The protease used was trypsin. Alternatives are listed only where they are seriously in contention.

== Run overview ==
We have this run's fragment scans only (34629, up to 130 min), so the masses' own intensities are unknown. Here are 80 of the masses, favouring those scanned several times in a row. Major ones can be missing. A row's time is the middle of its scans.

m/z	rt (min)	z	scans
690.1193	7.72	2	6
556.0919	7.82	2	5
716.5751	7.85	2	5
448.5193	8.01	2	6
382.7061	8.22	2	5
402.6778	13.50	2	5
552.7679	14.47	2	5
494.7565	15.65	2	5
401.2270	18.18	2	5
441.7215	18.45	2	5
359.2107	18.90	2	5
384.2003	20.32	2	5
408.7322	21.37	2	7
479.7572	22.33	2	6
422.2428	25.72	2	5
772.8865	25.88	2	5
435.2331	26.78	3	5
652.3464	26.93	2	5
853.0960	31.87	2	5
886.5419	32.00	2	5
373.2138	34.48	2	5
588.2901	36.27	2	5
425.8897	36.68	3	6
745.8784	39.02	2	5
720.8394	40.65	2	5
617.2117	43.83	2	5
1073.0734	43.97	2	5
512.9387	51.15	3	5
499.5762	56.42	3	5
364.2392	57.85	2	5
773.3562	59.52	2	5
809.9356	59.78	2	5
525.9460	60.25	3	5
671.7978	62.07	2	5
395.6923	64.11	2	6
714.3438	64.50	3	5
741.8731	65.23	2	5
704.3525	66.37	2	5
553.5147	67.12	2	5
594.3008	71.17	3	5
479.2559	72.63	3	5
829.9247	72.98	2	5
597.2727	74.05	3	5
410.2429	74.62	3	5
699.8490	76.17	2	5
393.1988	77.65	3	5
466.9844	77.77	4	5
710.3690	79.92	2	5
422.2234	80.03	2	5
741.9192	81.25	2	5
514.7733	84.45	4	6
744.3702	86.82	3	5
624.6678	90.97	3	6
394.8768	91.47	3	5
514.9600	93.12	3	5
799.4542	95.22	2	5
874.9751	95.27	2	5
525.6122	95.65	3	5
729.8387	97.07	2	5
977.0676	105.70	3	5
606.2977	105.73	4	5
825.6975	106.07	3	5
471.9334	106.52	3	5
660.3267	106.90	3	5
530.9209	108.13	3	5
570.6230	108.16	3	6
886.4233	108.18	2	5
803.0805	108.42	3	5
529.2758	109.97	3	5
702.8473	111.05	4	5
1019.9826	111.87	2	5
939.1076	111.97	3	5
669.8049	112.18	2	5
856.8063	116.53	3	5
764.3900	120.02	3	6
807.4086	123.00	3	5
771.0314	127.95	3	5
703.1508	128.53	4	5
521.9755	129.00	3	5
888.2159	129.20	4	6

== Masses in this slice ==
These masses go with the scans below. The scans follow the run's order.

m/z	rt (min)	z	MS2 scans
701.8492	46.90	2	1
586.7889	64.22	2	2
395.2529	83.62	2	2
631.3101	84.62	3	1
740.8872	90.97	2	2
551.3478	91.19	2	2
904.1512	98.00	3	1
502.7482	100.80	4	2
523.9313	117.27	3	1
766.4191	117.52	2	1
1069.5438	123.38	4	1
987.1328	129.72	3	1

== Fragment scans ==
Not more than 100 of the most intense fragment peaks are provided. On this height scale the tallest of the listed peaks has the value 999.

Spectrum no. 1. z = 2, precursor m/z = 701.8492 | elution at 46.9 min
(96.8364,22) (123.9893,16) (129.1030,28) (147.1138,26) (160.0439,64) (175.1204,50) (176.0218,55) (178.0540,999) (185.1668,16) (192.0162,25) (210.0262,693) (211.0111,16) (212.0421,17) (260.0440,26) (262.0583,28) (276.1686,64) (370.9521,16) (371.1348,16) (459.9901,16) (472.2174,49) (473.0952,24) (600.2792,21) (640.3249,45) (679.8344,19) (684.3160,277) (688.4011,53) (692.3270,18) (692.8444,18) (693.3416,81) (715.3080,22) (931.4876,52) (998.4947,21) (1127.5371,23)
Interpretation: RAEDQDAVIETR - confident
Peaks accounted for: 693.3416 prec-NH3^2+, 276.1686 y2, 688.4011 y6, 931.4876 y8, 175.1204 y1, 472.2174 b4, 1127.5371 b10, 715.3080 b6, 998.4947 b9, 600.2792 b5, 692.8444 prec-H2O^2+

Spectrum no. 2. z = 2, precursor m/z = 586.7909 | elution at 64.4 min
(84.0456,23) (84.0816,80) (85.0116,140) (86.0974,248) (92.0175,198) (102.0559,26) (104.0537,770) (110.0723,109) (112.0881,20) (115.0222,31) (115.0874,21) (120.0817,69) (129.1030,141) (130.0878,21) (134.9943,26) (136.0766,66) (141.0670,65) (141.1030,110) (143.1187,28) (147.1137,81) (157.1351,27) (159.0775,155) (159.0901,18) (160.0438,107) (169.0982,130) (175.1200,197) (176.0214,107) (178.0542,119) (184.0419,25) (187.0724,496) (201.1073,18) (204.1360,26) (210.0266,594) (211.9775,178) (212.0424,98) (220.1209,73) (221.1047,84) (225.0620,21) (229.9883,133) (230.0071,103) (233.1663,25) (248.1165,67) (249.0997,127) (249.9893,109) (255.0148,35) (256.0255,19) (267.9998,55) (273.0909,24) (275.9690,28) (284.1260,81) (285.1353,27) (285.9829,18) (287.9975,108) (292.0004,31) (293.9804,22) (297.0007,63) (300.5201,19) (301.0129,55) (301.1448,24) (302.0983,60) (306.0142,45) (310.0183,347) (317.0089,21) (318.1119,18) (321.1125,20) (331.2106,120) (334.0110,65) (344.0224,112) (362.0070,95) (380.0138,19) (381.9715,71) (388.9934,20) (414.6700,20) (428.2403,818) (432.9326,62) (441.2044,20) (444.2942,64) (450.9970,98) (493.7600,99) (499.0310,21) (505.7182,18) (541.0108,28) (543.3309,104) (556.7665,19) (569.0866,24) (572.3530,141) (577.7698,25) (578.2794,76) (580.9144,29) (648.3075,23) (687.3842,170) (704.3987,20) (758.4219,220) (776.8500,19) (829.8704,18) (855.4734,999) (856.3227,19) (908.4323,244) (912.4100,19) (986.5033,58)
Interpretation: GEMPADQLGVR - confident
Peaks accounted for: 855.4734 y8, 428.2403 y8^2+, 104.0537 imm. M, 187.0724 b2, 86.0974 imm. L/I, 758.4219 y7, 175.1200 y1, 687.3842 y6, 159.0775 a2, 572.3530 y5, 169.0982 internal-PA, 331.2106 y3, 141.1030 internal-PA-CO, 493.7600 y9^2+, 284.1260 internal-PAD, 578.2794 prec-NH3^2+, 444.2942 y4, 986.5033 y9, 102.0559 imm. E, 84.0456 imm. E-H2O, 112.0881 imm. R-NH3, 318.1119 b3

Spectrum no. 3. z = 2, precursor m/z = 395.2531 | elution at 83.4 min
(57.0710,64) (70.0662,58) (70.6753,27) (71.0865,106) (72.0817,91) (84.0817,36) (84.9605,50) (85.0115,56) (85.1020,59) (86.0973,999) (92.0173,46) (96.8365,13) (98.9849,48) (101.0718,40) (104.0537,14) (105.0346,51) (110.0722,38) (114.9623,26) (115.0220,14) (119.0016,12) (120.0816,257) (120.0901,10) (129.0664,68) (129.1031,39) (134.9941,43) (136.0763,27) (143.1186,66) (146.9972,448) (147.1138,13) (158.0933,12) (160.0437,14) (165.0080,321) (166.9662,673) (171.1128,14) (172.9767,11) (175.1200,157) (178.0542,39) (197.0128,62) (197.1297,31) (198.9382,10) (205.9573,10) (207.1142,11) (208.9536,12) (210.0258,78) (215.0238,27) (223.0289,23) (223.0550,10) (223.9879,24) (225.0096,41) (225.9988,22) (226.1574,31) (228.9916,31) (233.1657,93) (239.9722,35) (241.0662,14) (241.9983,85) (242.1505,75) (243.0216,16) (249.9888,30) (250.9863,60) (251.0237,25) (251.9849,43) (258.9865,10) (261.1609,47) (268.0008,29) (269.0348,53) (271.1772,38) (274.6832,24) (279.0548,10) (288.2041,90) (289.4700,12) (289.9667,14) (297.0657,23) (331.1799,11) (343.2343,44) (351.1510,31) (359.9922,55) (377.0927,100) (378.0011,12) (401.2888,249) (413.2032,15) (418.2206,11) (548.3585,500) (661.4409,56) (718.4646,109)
Interpretation: AGLFIIR - confident
Peaks accounted for: 86.0973 imm. L/I, 548.3585 y4, 120.0816 imm. F, 401.2888 y3, 175.1200 y1, 718.4646 y6, 233.1657 internal-LF-CO, 288.2041 y2, 242.1505 b3, 129.0664 b2, 143.1186 internal-GL-CO, 661.4409 y5, 261.1609 internal-LF, 101.0718 a2, 271.1772 y2-NH3, 274.6832 y4^2+, 171.1128 internal-GL, 158.0933 y1-NH3

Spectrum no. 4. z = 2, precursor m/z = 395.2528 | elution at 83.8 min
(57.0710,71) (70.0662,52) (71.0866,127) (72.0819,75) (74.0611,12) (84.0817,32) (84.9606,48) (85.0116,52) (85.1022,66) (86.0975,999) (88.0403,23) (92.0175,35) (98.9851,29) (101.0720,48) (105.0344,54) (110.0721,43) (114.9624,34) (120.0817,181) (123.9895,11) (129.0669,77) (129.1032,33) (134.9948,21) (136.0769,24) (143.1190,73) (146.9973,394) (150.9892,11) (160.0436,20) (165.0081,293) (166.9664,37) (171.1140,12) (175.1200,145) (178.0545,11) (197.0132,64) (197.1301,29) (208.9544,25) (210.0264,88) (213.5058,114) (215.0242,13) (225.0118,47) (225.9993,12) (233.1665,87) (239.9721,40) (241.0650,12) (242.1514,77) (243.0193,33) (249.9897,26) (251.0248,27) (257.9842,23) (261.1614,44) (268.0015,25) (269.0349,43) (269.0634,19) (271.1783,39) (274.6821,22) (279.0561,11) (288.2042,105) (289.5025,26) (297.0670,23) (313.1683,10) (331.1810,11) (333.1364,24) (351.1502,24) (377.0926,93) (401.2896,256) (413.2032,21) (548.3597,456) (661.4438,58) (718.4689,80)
Same precursor as scan 3 and at about the same time. Shared peaks include that scan's b3, y1, y2, y3, y4, y4^2+, y5 and y6.
Interpretation: AGLFIIR - confident
Peaks accounted for: 86.0975 imm. L/I, 548.3597 y4, 401.2896 y3, 120.0817 imm. F, 175.1200 y1, 288.2042 y2, 233.1665 internal-LF-CO, 718.4689 y6, 242.1514 b3, 129.0669 b2, 143.1190 internal-GL-CO, 661.4438 y5, 101.0720 a2, 261.1614 internal-LF, 271.1783 y2-NH3, 274.6821 y4^2+, 171.1140 internal-GL

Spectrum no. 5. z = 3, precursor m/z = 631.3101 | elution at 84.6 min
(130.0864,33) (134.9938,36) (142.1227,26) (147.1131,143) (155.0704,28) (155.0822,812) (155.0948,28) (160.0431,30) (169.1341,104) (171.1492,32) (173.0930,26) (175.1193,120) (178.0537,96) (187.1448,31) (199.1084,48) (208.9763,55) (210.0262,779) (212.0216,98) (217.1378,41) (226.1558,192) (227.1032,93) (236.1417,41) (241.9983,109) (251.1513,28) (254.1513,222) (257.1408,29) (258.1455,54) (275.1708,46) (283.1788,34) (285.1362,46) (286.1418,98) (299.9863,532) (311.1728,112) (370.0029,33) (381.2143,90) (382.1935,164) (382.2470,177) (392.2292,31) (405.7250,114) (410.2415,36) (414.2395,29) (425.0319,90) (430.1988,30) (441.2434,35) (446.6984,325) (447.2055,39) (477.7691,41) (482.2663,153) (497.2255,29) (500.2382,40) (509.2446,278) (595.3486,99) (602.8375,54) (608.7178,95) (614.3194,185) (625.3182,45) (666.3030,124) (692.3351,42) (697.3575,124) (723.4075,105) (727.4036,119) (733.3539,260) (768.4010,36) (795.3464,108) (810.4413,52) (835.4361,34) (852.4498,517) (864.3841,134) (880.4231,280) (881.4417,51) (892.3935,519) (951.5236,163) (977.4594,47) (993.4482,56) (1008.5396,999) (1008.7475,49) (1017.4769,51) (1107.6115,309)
Interpretation: DGKEIALTATPEMMEQK - confident
Peaks accounted for: 892.3935 y7, 446.6984 y7^2+, 880.4231 y16-NH3^2+, 614.3194 b6, 147.1131 y1, 666.3030 y5, 727.4036 b7, 405.7250 b8-H2O^2+, 795.3464 y6, 993.4482 y8, 258.1455 y2-NH3, 810.4413 b8-H2O, 275.1708 y2, 625.3182 prec-H2O^3+, 441.2434 b9-H2O^2+, 130.0864 y1-NH3, 430.1988 b4, 497.2255 y8^2+

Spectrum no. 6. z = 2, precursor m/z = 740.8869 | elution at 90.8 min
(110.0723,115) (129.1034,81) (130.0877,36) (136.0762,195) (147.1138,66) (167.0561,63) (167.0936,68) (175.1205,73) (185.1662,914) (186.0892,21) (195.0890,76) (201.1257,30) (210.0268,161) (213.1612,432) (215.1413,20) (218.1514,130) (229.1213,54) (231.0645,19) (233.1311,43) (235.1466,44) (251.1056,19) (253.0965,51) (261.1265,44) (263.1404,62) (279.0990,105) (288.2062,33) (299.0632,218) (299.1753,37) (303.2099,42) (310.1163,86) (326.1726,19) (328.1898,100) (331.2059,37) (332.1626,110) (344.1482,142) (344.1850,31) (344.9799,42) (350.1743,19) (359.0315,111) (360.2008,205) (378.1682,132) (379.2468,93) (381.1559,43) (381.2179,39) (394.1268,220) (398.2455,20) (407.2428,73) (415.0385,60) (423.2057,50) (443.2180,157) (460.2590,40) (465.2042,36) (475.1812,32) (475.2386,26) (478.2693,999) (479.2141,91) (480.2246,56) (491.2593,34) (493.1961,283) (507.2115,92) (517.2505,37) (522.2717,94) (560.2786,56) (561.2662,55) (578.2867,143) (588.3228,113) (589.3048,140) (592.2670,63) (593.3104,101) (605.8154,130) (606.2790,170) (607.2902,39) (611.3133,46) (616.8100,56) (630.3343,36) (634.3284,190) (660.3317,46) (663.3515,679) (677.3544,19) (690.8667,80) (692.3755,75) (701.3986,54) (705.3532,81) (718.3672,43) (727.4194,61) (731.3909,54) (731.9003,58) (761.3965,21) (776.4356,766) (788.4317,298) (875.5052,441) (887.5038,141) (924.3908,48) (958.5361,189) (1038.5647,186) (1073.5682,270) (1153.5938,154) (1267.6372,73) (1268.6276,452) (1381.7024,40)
Interpretation: VLDDYVIGQPYAK - confident
Peaks accounted for: 478.2693 y4, 185.1662 a2, 776.4356 y7, 663.3515 y6, 1268.6276 y11, 875.5052 y8, 213.1612 b2, 493.1961 internal-DDYV, 394.1268 internal-DDY, 136.0762 imm. Y, 1038.5647 y9, 606.2790 b5, 443.2180 b4, 1153.5938 y10, 578.2867 a5, 344.1482 internal-LDD, 589.3048 y5-NH3, 378.1682 internal-DYV, 218.1514 y2, 332.1626 internal-PYA, 279.0990 internal-DY, 328.1898 b3, 507.2115 internal-LDDY, 129.1034 y1-H2O, 705.3532 b6, 147.1138 y1, 263.1404 internal-YV, 229.1213 internal-LD, 235.1466 internal-YV-CO, 261.1265 internal-PY, 233.1311 internal-PY-CO, 1381.7024 y12, 460.2590 y4-H2O, 381.2179 y3, 299.1753 internal-IGQ, 130.0877 y1-NH3, 201.1257 y2-NH3, 186.0892 internal-GQ, 398.2455 internal-VIGQ, 251.1056 internal-DY-CO, 677.3544 a6, 231.0645 internal-DD
Likely co-fragmented peptide: VLGHDAVSILDGGAR [z=2] - 175.1205 y1, 360.2008 y4, 407.2428 b4, 522.2717 b5, 593.3104 b6, 692.3755 b7, 701.3986 y7, 788.4317 y8, 887.5038 y9, 958.5361 y10, 1073.5682 y11

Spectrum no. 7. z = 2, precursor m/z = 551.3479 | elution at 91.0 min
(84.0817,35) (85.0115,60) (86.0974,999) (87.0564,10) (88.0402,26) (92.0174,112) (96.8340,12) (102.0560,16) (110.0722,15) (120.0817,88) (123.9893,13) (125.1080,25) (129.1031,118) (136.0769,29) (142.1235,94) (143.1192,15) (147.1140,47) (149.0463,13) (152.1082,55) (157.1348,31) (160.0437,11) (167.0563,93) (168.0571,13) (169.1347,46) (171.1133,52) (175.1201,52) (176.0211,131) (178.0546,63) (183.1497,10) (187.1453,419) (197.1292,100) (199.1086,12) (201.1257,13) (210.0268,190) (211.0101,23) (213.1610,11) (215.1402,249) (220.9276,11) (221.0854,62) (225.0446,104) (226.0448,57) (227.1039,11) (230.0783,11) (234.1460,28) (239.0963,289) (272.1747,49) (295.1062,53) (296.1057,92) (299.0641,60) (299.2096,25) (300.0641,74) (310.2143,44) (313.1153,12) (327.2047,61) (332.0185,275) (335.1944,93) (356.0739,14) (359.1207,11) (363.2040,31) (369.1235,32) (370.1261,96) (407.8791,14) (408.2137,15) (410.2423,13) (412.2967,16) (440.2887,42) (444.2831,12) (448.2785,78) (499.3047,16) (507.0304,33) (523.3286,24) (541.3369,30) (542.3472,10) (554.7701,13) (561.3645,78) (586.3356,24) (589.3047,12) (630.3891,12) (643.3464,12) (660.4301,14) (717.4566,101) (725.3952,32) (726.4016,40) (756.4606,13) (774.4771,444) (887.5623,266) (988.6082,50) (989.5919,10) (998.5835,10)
Interpretation: LTIGGVILTSK - confident
Peaks accounted for: 86.0974 imm. L/I, 774.4771 y8, 187.1453 a2, 887.5623 y9, 215.1402 b2, 129.1031 y1-H2O, 717.4566 y7, 197.1292 b2-H2O, 335.1944 y3, 561.3645 y5, 448.2785 y4, 327.2047 internal-IGGV, 171.1133 internal-IG, 988.6082 y10, 147.1140 y1, 310.2143 b3-H2O, 84.0817 imm. K-NH3, 541.3369 b6, 234.1460 y2, 523.3286 b6-H2O, 143.1192 internal-IG-CO, 660.4301 y6, 756.4606 y8-H2O, 444.2831 y9^2+, 213.1610 internal-VI, 542.3472 prec-H2O^2+

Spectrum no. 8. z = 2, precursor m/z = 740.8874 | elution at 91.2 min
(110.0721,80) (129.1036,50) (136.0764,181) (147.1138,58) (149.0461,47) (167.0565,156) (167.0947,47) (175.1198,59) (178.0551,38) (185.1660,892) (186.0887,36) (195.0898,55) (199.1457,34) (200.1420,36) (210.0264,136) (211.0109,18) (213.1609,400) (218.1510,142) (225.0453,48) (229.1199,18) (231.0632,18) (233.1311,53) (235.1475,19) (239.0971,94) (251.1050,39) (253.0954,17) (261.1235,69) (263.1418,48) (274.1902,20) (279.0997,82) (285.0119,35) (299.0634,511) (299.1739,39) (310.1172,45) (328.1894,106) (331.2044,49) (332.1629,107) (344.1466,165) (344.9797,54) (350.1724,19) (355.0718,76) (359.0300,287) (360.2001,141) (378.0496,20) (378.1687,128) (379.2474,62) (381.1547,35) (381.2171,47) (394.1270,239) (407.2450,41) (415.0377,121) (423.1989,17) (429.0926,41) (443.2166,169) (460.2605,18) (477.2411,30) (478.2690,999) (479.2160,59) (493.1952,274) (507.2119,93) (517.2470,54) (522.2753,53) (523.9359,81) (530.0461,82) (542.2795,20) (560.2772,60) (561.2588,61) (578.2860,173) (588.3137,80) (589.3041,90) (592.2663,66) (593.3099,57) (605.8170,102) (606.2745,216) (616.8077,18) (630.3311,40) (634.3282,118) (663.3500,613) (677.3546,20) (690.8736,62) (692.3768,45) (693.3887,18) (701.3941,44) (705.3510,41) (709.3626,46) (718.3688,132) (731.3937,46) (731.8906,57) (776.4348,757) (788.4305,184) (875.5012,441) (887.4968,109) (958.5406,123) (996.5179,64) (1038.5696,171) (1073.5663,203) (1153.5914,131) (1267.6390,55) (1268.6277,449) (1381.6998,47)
The same precursor as scan 6 and at about the same time. Recurring here: scan 6's y4, y6, y7, y8, y9, y10, y11 and y12.
Interpretation: VLDDYVIGQPYAK - confident
Peaks accounted for: 478.2690 y4, 185.1660 a2, 776.4348 y7, 663.3500 y6, 1268.6277 y11, 875.5012 y8, 213.1609 b2, 493.1952 internal-DDYV, 394.1270 internal-DDY, 606.2745 b5, 136.0764 imm. Y, 578.2860 a5, 1038.5696 y9, 443.2166 b4, 344.1466 internal-LDD, 218.1510 y2, 1153.5914 y10, 378.1687 internal-DYV, 332.1629 internal-PYA, 328.1894 b3, 507.2119 internal-LDDY, 589.3041 y5-NH3, 279.0997 internal-DY, 261.1235 internal-PY, 147.1138 y1, 731.8906 prec-H2O^2+, 233.1311 internal-PY-CO, 129.1036 y1-H2O, 263.1418 internal-YV, 381.2171 y3, 1381.6998 y12, 705.3510 b6, 251.1050 internal-DY-CO, 299.1739 internal-IGQ, 186.0887 internal-GQ, 200.1420 y2-H2O, 677.3546 a6, 235.1475 internal-YV-CO, 229.1199 internal-LD, 460.2605 y4-H2O, 231.0632 internal-DD
Likely co-fragmented peptide: VLGHDAVSILDGGAR [z=2] - 175.1198 y1, 360.2001 y4, 407.2450 b4, 588.3137 y6, 593.3099 b6, 692.3768 b7, 701.3941 y7, 788.4305 y8, 887.4968 y9, 958.5406 y10, 1073.5663 y11, 1267.6390 y13

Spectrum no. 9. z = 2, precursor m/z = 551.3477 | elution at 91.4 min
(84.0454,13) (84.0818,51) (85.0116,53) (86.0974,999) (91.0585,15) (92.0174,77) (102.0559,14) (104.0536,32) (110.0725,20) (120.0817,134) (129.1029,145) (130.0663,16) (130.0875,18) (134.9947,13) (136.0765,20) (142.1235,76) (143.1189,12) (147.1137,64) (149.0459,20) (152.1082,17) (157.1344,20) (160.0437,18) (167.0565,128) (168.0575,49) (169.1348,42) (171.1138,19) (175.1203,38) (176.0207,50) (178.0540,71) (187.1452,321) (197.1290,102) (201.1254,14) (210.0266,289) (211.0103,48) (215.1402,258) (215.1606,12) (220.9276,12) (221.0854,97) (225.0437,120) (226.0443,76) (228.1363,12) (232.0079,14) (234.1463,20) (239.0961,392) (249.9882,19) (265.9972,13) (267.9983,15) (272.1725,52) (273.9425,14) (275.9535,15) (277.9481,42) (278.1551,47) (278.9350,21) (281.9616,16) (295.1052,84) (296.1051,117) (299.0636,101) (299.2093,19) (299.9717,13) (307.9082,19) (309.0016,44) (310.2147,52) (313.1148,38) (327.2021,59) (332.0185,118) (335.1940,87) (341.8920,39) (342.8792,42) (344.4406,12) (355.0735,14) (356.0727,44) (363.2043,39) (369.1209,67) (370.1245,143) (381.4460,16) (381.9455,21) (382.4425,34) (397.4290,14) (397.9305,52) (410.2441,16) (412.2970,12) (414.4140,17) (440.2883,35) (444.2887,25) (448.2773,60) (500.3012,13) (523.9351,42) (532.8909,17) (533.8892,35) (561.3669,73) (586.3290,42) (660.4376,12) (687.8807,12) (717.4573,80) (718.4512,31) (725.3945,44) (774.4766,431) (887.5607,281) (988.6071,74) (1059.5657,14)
Same precursor as scan 7 and at about the same time. The peaks in common include scan 7's y4, y5, y6, y7, y8, y9, y9^2+ and y10.
Interpretation: LTIGGVILTSK - confident
Peaks accounted for: 86.0974 imm. L/I, 774.4766 y8, 187.1452 a2, 887.5607 y9, 215.1402 b2, 129.1029 y1-H2O, 197.1290 b2-H2O, 335.1940 y3, 717.4573 y7, 988.6071 y10, 561.3669 y5, 147.1137 y1, 448.2773 y4, 327.2021 internal-IGGV, 310.2147 b3-H2O, 84.0818 imm. K-NH3, 444.2887 y9^2+, 234.1463 y2, 171.1138 internal-IG, 130.0875 y1-NH3, 228.1363 internal-IGG, 143.1189 internal-IG-CO, 660.4376 y6

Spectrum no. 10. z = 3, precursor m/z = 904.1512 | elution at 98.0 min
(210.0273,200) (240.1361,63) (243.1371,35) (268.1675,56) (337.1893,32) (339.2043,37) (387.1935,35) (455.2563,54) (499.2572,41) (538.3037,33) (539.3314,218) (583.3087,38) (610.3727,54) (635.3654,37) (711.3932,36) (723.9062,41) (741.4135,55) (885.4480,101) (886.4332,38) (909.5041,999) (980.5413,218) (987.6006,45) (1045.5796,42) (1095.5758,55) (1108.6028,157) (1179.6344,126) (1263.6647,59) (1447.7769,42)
Interpretation: GSLEPVSSQPLPAPAVAQAPAMAPAPVR at M+1 - fairly confident
Peaks accounted for: 909.5041 y9, 980.5413 y10, 539.3314 y5, 1108.6028 y11, 1179.6344 y12, 885.4480 b9, 240.1361 b3-H2O, 1263.6647 b13, 268.1675 internal-PAV, 741.4135 y7, 1095.5758 b11, 610.3727 y6, 455.2563 y9^2+, 499.2572 internal-PVSSQ, 723.9062 y15^2+, 583.3087 b6, 339.2043 internal-QPL, 387.1935 b4, 243.1371 internal-LE, 538.3037 internal-PAVAQA, 337.1893 internal-PAPA

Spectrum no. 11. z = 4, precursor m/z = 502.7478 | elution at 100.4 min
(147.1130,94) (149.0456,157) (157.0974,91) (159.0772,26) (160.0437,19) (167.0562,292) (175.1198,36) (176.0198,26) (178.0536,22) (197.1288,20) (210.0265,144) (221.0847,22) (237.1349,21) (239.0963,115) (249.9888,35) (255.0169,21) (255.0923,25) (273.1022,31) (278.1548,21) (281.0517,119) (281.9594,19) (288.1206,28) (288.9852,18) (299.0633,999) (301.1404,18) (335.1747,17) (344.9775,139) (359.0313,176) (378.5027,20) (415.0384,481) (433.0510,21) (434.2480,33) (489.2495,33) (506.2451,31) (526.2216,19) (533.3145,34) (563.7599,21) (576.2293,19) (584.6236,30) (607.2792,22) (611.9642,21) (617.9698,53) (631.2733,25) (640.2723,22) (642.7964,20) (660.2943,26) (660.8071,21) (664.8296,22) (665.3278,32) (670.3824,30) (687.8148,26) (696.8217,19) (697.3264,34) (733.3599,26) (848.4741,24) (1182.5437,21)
Interpretation: GVTGEVHHVDSGYHVVGMK - fairly confident
Peaks accounted for: 147.1130 y1, 157.0974 b2, 617.9698 y17^3+, 533.3145 y5, 434.2480 y4, 489.2495 y9^2+, 665.3278 y12^2+ isotope, 670.3824 y6, 733.3599 y13^2+, 664.8296 y12^2+, 660.8071 b13-H2O^2+, 278.1548 y2, 335.1747 y3

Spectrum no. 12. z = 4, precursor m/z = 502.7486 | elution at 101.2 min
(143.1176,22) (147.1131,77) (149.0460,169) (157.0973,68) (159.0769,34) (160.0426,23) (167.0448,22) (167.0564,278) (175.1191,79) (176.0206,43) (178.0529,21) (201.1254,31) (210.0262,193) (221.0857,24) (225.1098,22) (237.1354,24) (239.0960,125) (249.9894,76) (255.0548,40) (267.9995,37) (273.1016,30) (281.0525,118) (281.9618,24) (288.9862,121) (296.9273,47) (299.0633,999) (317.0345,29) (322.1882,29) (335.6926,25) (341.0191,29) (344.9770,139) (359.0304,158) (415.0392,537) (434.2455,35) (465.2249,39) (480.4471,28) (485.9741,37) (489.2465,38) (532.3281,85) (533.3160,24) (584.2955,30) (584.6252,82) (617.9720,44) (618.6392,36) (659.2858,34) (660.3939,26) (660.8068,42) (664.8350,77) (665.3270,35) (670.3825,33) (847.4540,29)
The same precursor as scan 11. Shared peaks include scan 11's b2, y1, y4, y5, y6, y9^2+, y12^2+ and y17^3+.
Interpretation: GVTGEVHHVDSGYHVVGMK - fairly confident
Peaks accounted for: 664.8350 y12^2+, 147.1131 y1, 157.0973 b2, 617.9720 y17^3+, 660.8068 b13-H2O^2+, 489.2465 y9^2+, 434.2455 y4, 670.3825 y6, 584.2955 y16^3+, 335.6926 y6^2+, 533.3160 y5

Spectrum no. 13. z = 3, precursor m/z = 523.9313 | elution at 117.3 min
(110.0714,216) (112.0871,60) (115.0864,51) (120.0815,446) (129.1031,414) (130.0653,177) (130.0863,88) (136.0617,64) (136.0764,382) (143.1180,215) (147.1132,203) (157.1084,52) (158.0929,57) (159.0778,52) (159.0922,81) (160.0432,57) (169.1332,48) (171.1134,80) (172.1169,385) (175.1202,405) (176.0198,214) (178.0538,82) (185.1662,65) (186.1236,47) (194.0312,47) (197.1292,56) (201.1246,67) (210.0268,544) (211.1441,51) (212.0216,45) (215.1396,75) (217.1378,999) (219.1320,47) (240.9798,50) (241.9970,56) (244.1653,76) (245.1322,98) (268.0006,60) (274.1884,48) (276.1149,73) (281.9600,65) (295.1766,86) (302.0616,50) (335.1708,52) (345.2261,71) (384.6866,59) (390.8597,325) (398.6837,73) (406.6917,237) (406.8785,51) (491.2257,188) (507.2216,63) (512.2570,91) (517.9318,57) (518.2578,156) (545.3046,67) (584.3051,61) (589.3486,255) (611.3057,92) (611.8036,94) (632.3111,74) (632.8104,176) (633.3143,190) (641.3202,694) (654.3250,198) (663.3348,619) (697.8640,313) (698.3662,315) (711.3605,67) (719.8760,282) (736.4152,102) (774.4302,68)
Interpretation: MIGTILEANPFLGR and a calcium ion in place of two protons (+37.947 Da), position not fixed by the fragments - fairly confident
Peaks accounted for: 217.1378 a2, 663.3348 y12^2+, 120.0815 imm. F, 175.1202 y1, 719.8760 y13^2+, 589.3486 y5, 654.3250 y12-H2O^2+, 518.2578 prec-NH3^3+, 245.1322 b2, 295.1766 y5^2+, 345.2261 y3, 774.4302 y7, 711.3605 y13-NH3^2+, 112.0871 imm. R-NH3, 517.9318 prec-H2O^3+, 158.0929 y1-NH3, 157.1084 y1-H2O

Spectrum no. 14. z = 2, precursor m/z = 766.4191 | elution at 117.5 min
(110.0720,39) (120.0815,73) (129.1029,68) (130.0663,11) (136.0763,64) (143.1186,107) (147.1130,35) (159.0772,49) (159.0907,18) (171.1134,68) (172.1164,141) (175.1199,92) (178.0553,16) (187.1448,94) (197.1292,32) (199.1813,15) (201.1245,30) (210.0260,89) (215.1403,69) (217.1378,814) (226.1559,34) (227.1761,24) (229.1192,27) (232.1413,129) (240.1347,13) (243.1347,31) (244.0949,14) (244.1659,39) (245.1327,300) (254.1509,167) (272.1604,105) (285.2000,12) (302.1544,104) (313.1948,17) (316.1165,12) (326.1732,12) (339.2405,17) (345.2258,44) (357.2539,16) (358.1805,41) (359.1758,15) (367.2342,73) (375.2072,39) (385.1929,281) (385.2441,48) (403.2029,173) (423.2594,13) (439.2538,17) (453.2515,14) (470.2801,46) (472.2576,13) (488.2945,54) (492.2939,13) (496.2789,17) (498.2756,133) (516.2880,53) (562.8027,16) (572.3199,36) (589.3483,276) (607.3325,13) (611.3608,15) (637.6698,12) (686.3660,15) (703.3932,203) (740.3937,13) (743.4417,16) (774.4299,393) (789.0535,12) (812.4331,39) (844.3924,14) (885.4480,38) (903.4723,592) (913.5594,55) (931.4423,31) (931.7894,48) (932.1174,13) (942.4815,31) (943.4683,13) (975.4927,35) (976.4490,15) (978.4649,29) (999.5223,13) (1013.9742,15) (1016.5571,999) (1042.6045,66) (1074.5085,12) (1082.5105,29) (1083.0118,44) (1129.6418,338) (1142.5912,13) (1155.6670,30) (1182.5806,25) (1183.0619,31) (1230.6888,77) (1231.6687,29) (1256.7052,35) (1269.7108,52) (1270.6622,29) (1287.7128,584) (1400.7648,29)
Against scan 13, the neutral mass is about 37.95 Da lighter. The peaks in common include that scan's b2, y1, y3, y5 and y7.
Interpretation: MIGTILEANPFLGR - confident
Peaks accounted for: 1016.5571 y9, 217.1378 a2, 903.4723 y8, 1287.7128 y12, 774.4299 y7, 1129.6418 y10, 245.1327 b2, 385.1929 b4-H2O, 589.3483 y5, 703.3932 y6, 403.2029 b4, 254.1509 internal-IGT-H2O, 498.2756 b5-H2O, 232.1413 y2, 143.1186 internal-IG-CO, 272.1604 internal-IGT, 302.1544 b3, 187.1448 internal-TI-CO, 175.1199 y1, 1230.6888 y11, 120.0815 imm. F, 215.1403 internal-TI, 171.1134 internal-IG, 488.2945 a5, 516.2880 b5, 1269.7108 y12-H2O, 159.0772 internal-GT, 385.2441 internal-IGTI, 345.2258 y3, 375.2072 a4, 572.3199 y5-NH3, 197.1292 internal-TI-H2O, 243.1347 internal-LE, 227.1761 internal-IL, 199.1813 internal-IL-CO, 686.3660 y6-NH3, 359.1758 internal-NPF, 611.3608 b6-H2O, 999.5223 y9-NH3, 607.3325 y11-NH3^2+, 472.2576 internal-NPFL, 492.2939 y4

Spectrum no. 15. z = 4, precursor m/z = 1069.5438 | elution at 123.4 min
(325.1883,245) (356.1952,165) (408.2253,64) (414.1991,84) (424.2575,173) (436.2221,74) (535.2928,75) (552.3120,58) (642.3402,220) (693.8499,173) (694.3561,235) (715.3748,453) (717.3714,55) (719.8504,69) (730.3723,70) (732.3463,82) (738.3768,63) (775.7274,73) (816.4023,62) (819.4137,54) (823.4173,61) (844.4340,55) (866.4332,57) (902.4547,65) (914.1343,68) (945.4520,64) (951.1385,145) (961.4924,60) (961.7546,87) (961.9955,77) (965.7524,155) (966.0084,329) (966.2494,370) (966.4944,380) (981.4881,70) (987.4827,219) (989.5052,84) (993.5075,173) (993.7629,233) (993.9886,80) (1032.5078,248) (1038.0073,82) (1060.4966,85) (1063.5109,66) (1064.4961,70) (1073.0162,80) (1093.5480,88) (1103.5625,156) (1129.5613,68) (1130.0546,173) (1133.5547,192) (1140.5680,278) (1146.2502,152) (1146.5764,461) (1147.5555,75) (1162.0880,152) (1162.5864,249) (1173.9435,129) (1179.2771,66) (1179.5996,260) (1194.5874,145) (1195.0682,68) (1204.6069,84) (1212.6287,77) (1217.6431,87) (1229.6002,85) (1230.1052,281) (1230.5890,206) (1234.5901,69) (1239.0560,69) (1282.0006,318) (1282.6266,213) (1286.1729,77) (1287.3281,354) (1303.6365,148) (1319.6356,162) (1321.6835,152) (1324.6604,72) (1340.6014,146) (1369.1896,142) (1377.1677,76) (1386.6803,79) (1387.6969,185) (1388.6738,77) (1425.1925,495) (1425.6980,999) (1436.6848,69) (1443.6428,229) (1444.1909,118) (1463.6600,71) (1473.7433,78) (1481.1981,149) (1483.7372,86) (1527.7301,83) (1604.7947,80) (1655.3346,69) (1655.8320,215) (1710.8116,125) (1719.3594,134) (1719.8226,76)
Interpretation: no reliable match

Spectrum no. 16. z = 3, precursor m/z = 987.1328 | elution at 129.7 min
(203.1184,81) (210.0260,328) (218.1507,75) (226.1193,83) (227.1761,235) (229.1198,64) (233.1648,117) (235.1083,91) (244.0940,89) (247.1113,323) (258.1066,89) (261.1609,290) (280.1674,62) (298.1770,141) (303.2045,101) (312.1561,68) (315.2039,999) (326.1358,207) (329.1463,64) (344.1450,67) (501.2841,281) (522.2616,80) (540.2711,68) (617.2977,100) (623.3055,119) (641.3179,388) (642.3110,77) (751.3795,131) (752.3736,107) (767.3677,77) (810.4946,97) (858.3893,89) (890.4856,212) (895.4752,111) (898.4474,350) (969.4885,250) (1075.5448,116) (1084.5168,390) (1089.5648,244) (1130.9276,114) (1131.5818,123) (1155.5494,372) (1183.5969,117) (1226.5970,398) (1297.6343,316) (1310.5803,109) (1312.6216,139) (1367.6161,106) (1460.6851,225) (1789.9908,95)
Interpretation: EVDPVTPVMTDAGWYAAADAFSYWPAK at M+1 - confident
Peaks accounted for: 315.2039 y3, 1226.5970 y11, 1084.5168 y9, 641.3179 b6, 1155.5494 y10, 898.4474 y7, 1297.6343 y12, 501.2841 y4, 969.4885 y8, 1460.6851 y13, 326.1358 b3-H2O, 298.1770 y3-NH3, 1312.6216 b13, 751.3795 y6, 623.3055 b6-H2O, 235.1083 internal-YA, 244.0940 internal-DAG, 522.2616 b5-H2O, 218.1507 y2, 312.1561 internal-VDP, 540.2711 b5, 344.1450 b3, 329.1463 internal-AAAD, 229.1198 b2

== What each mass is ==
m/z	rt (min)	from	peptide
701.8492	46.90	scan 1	RAEDQDAVIETR
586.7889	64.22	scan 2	GEMPADQLGVR
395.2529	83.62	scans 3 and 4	AGLFIIR
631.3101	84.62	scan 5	DGKEIALTATPEMMEQK
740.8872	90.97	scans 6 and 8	VLDDYVIGQPYAK
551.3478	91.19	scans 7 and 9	LTIGGVILTSK
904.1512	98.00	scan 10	GSLEPVSSQPLPAPAVAQAPAMAPAPVR at M+1
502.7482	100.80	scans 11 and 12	GVTGEVHHVDSGYHVVGMK
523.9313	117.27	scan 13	MIGTILEANPFLGR with a calcium ion in place of two protons (+37.947 Da); the site is not settled
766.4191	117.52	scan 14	MIGTILEANPFLGR
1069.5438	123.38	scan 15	unknown
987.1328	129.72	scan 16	EVDPVTPVMTDAGWYAAADAFSYWPAK at M+1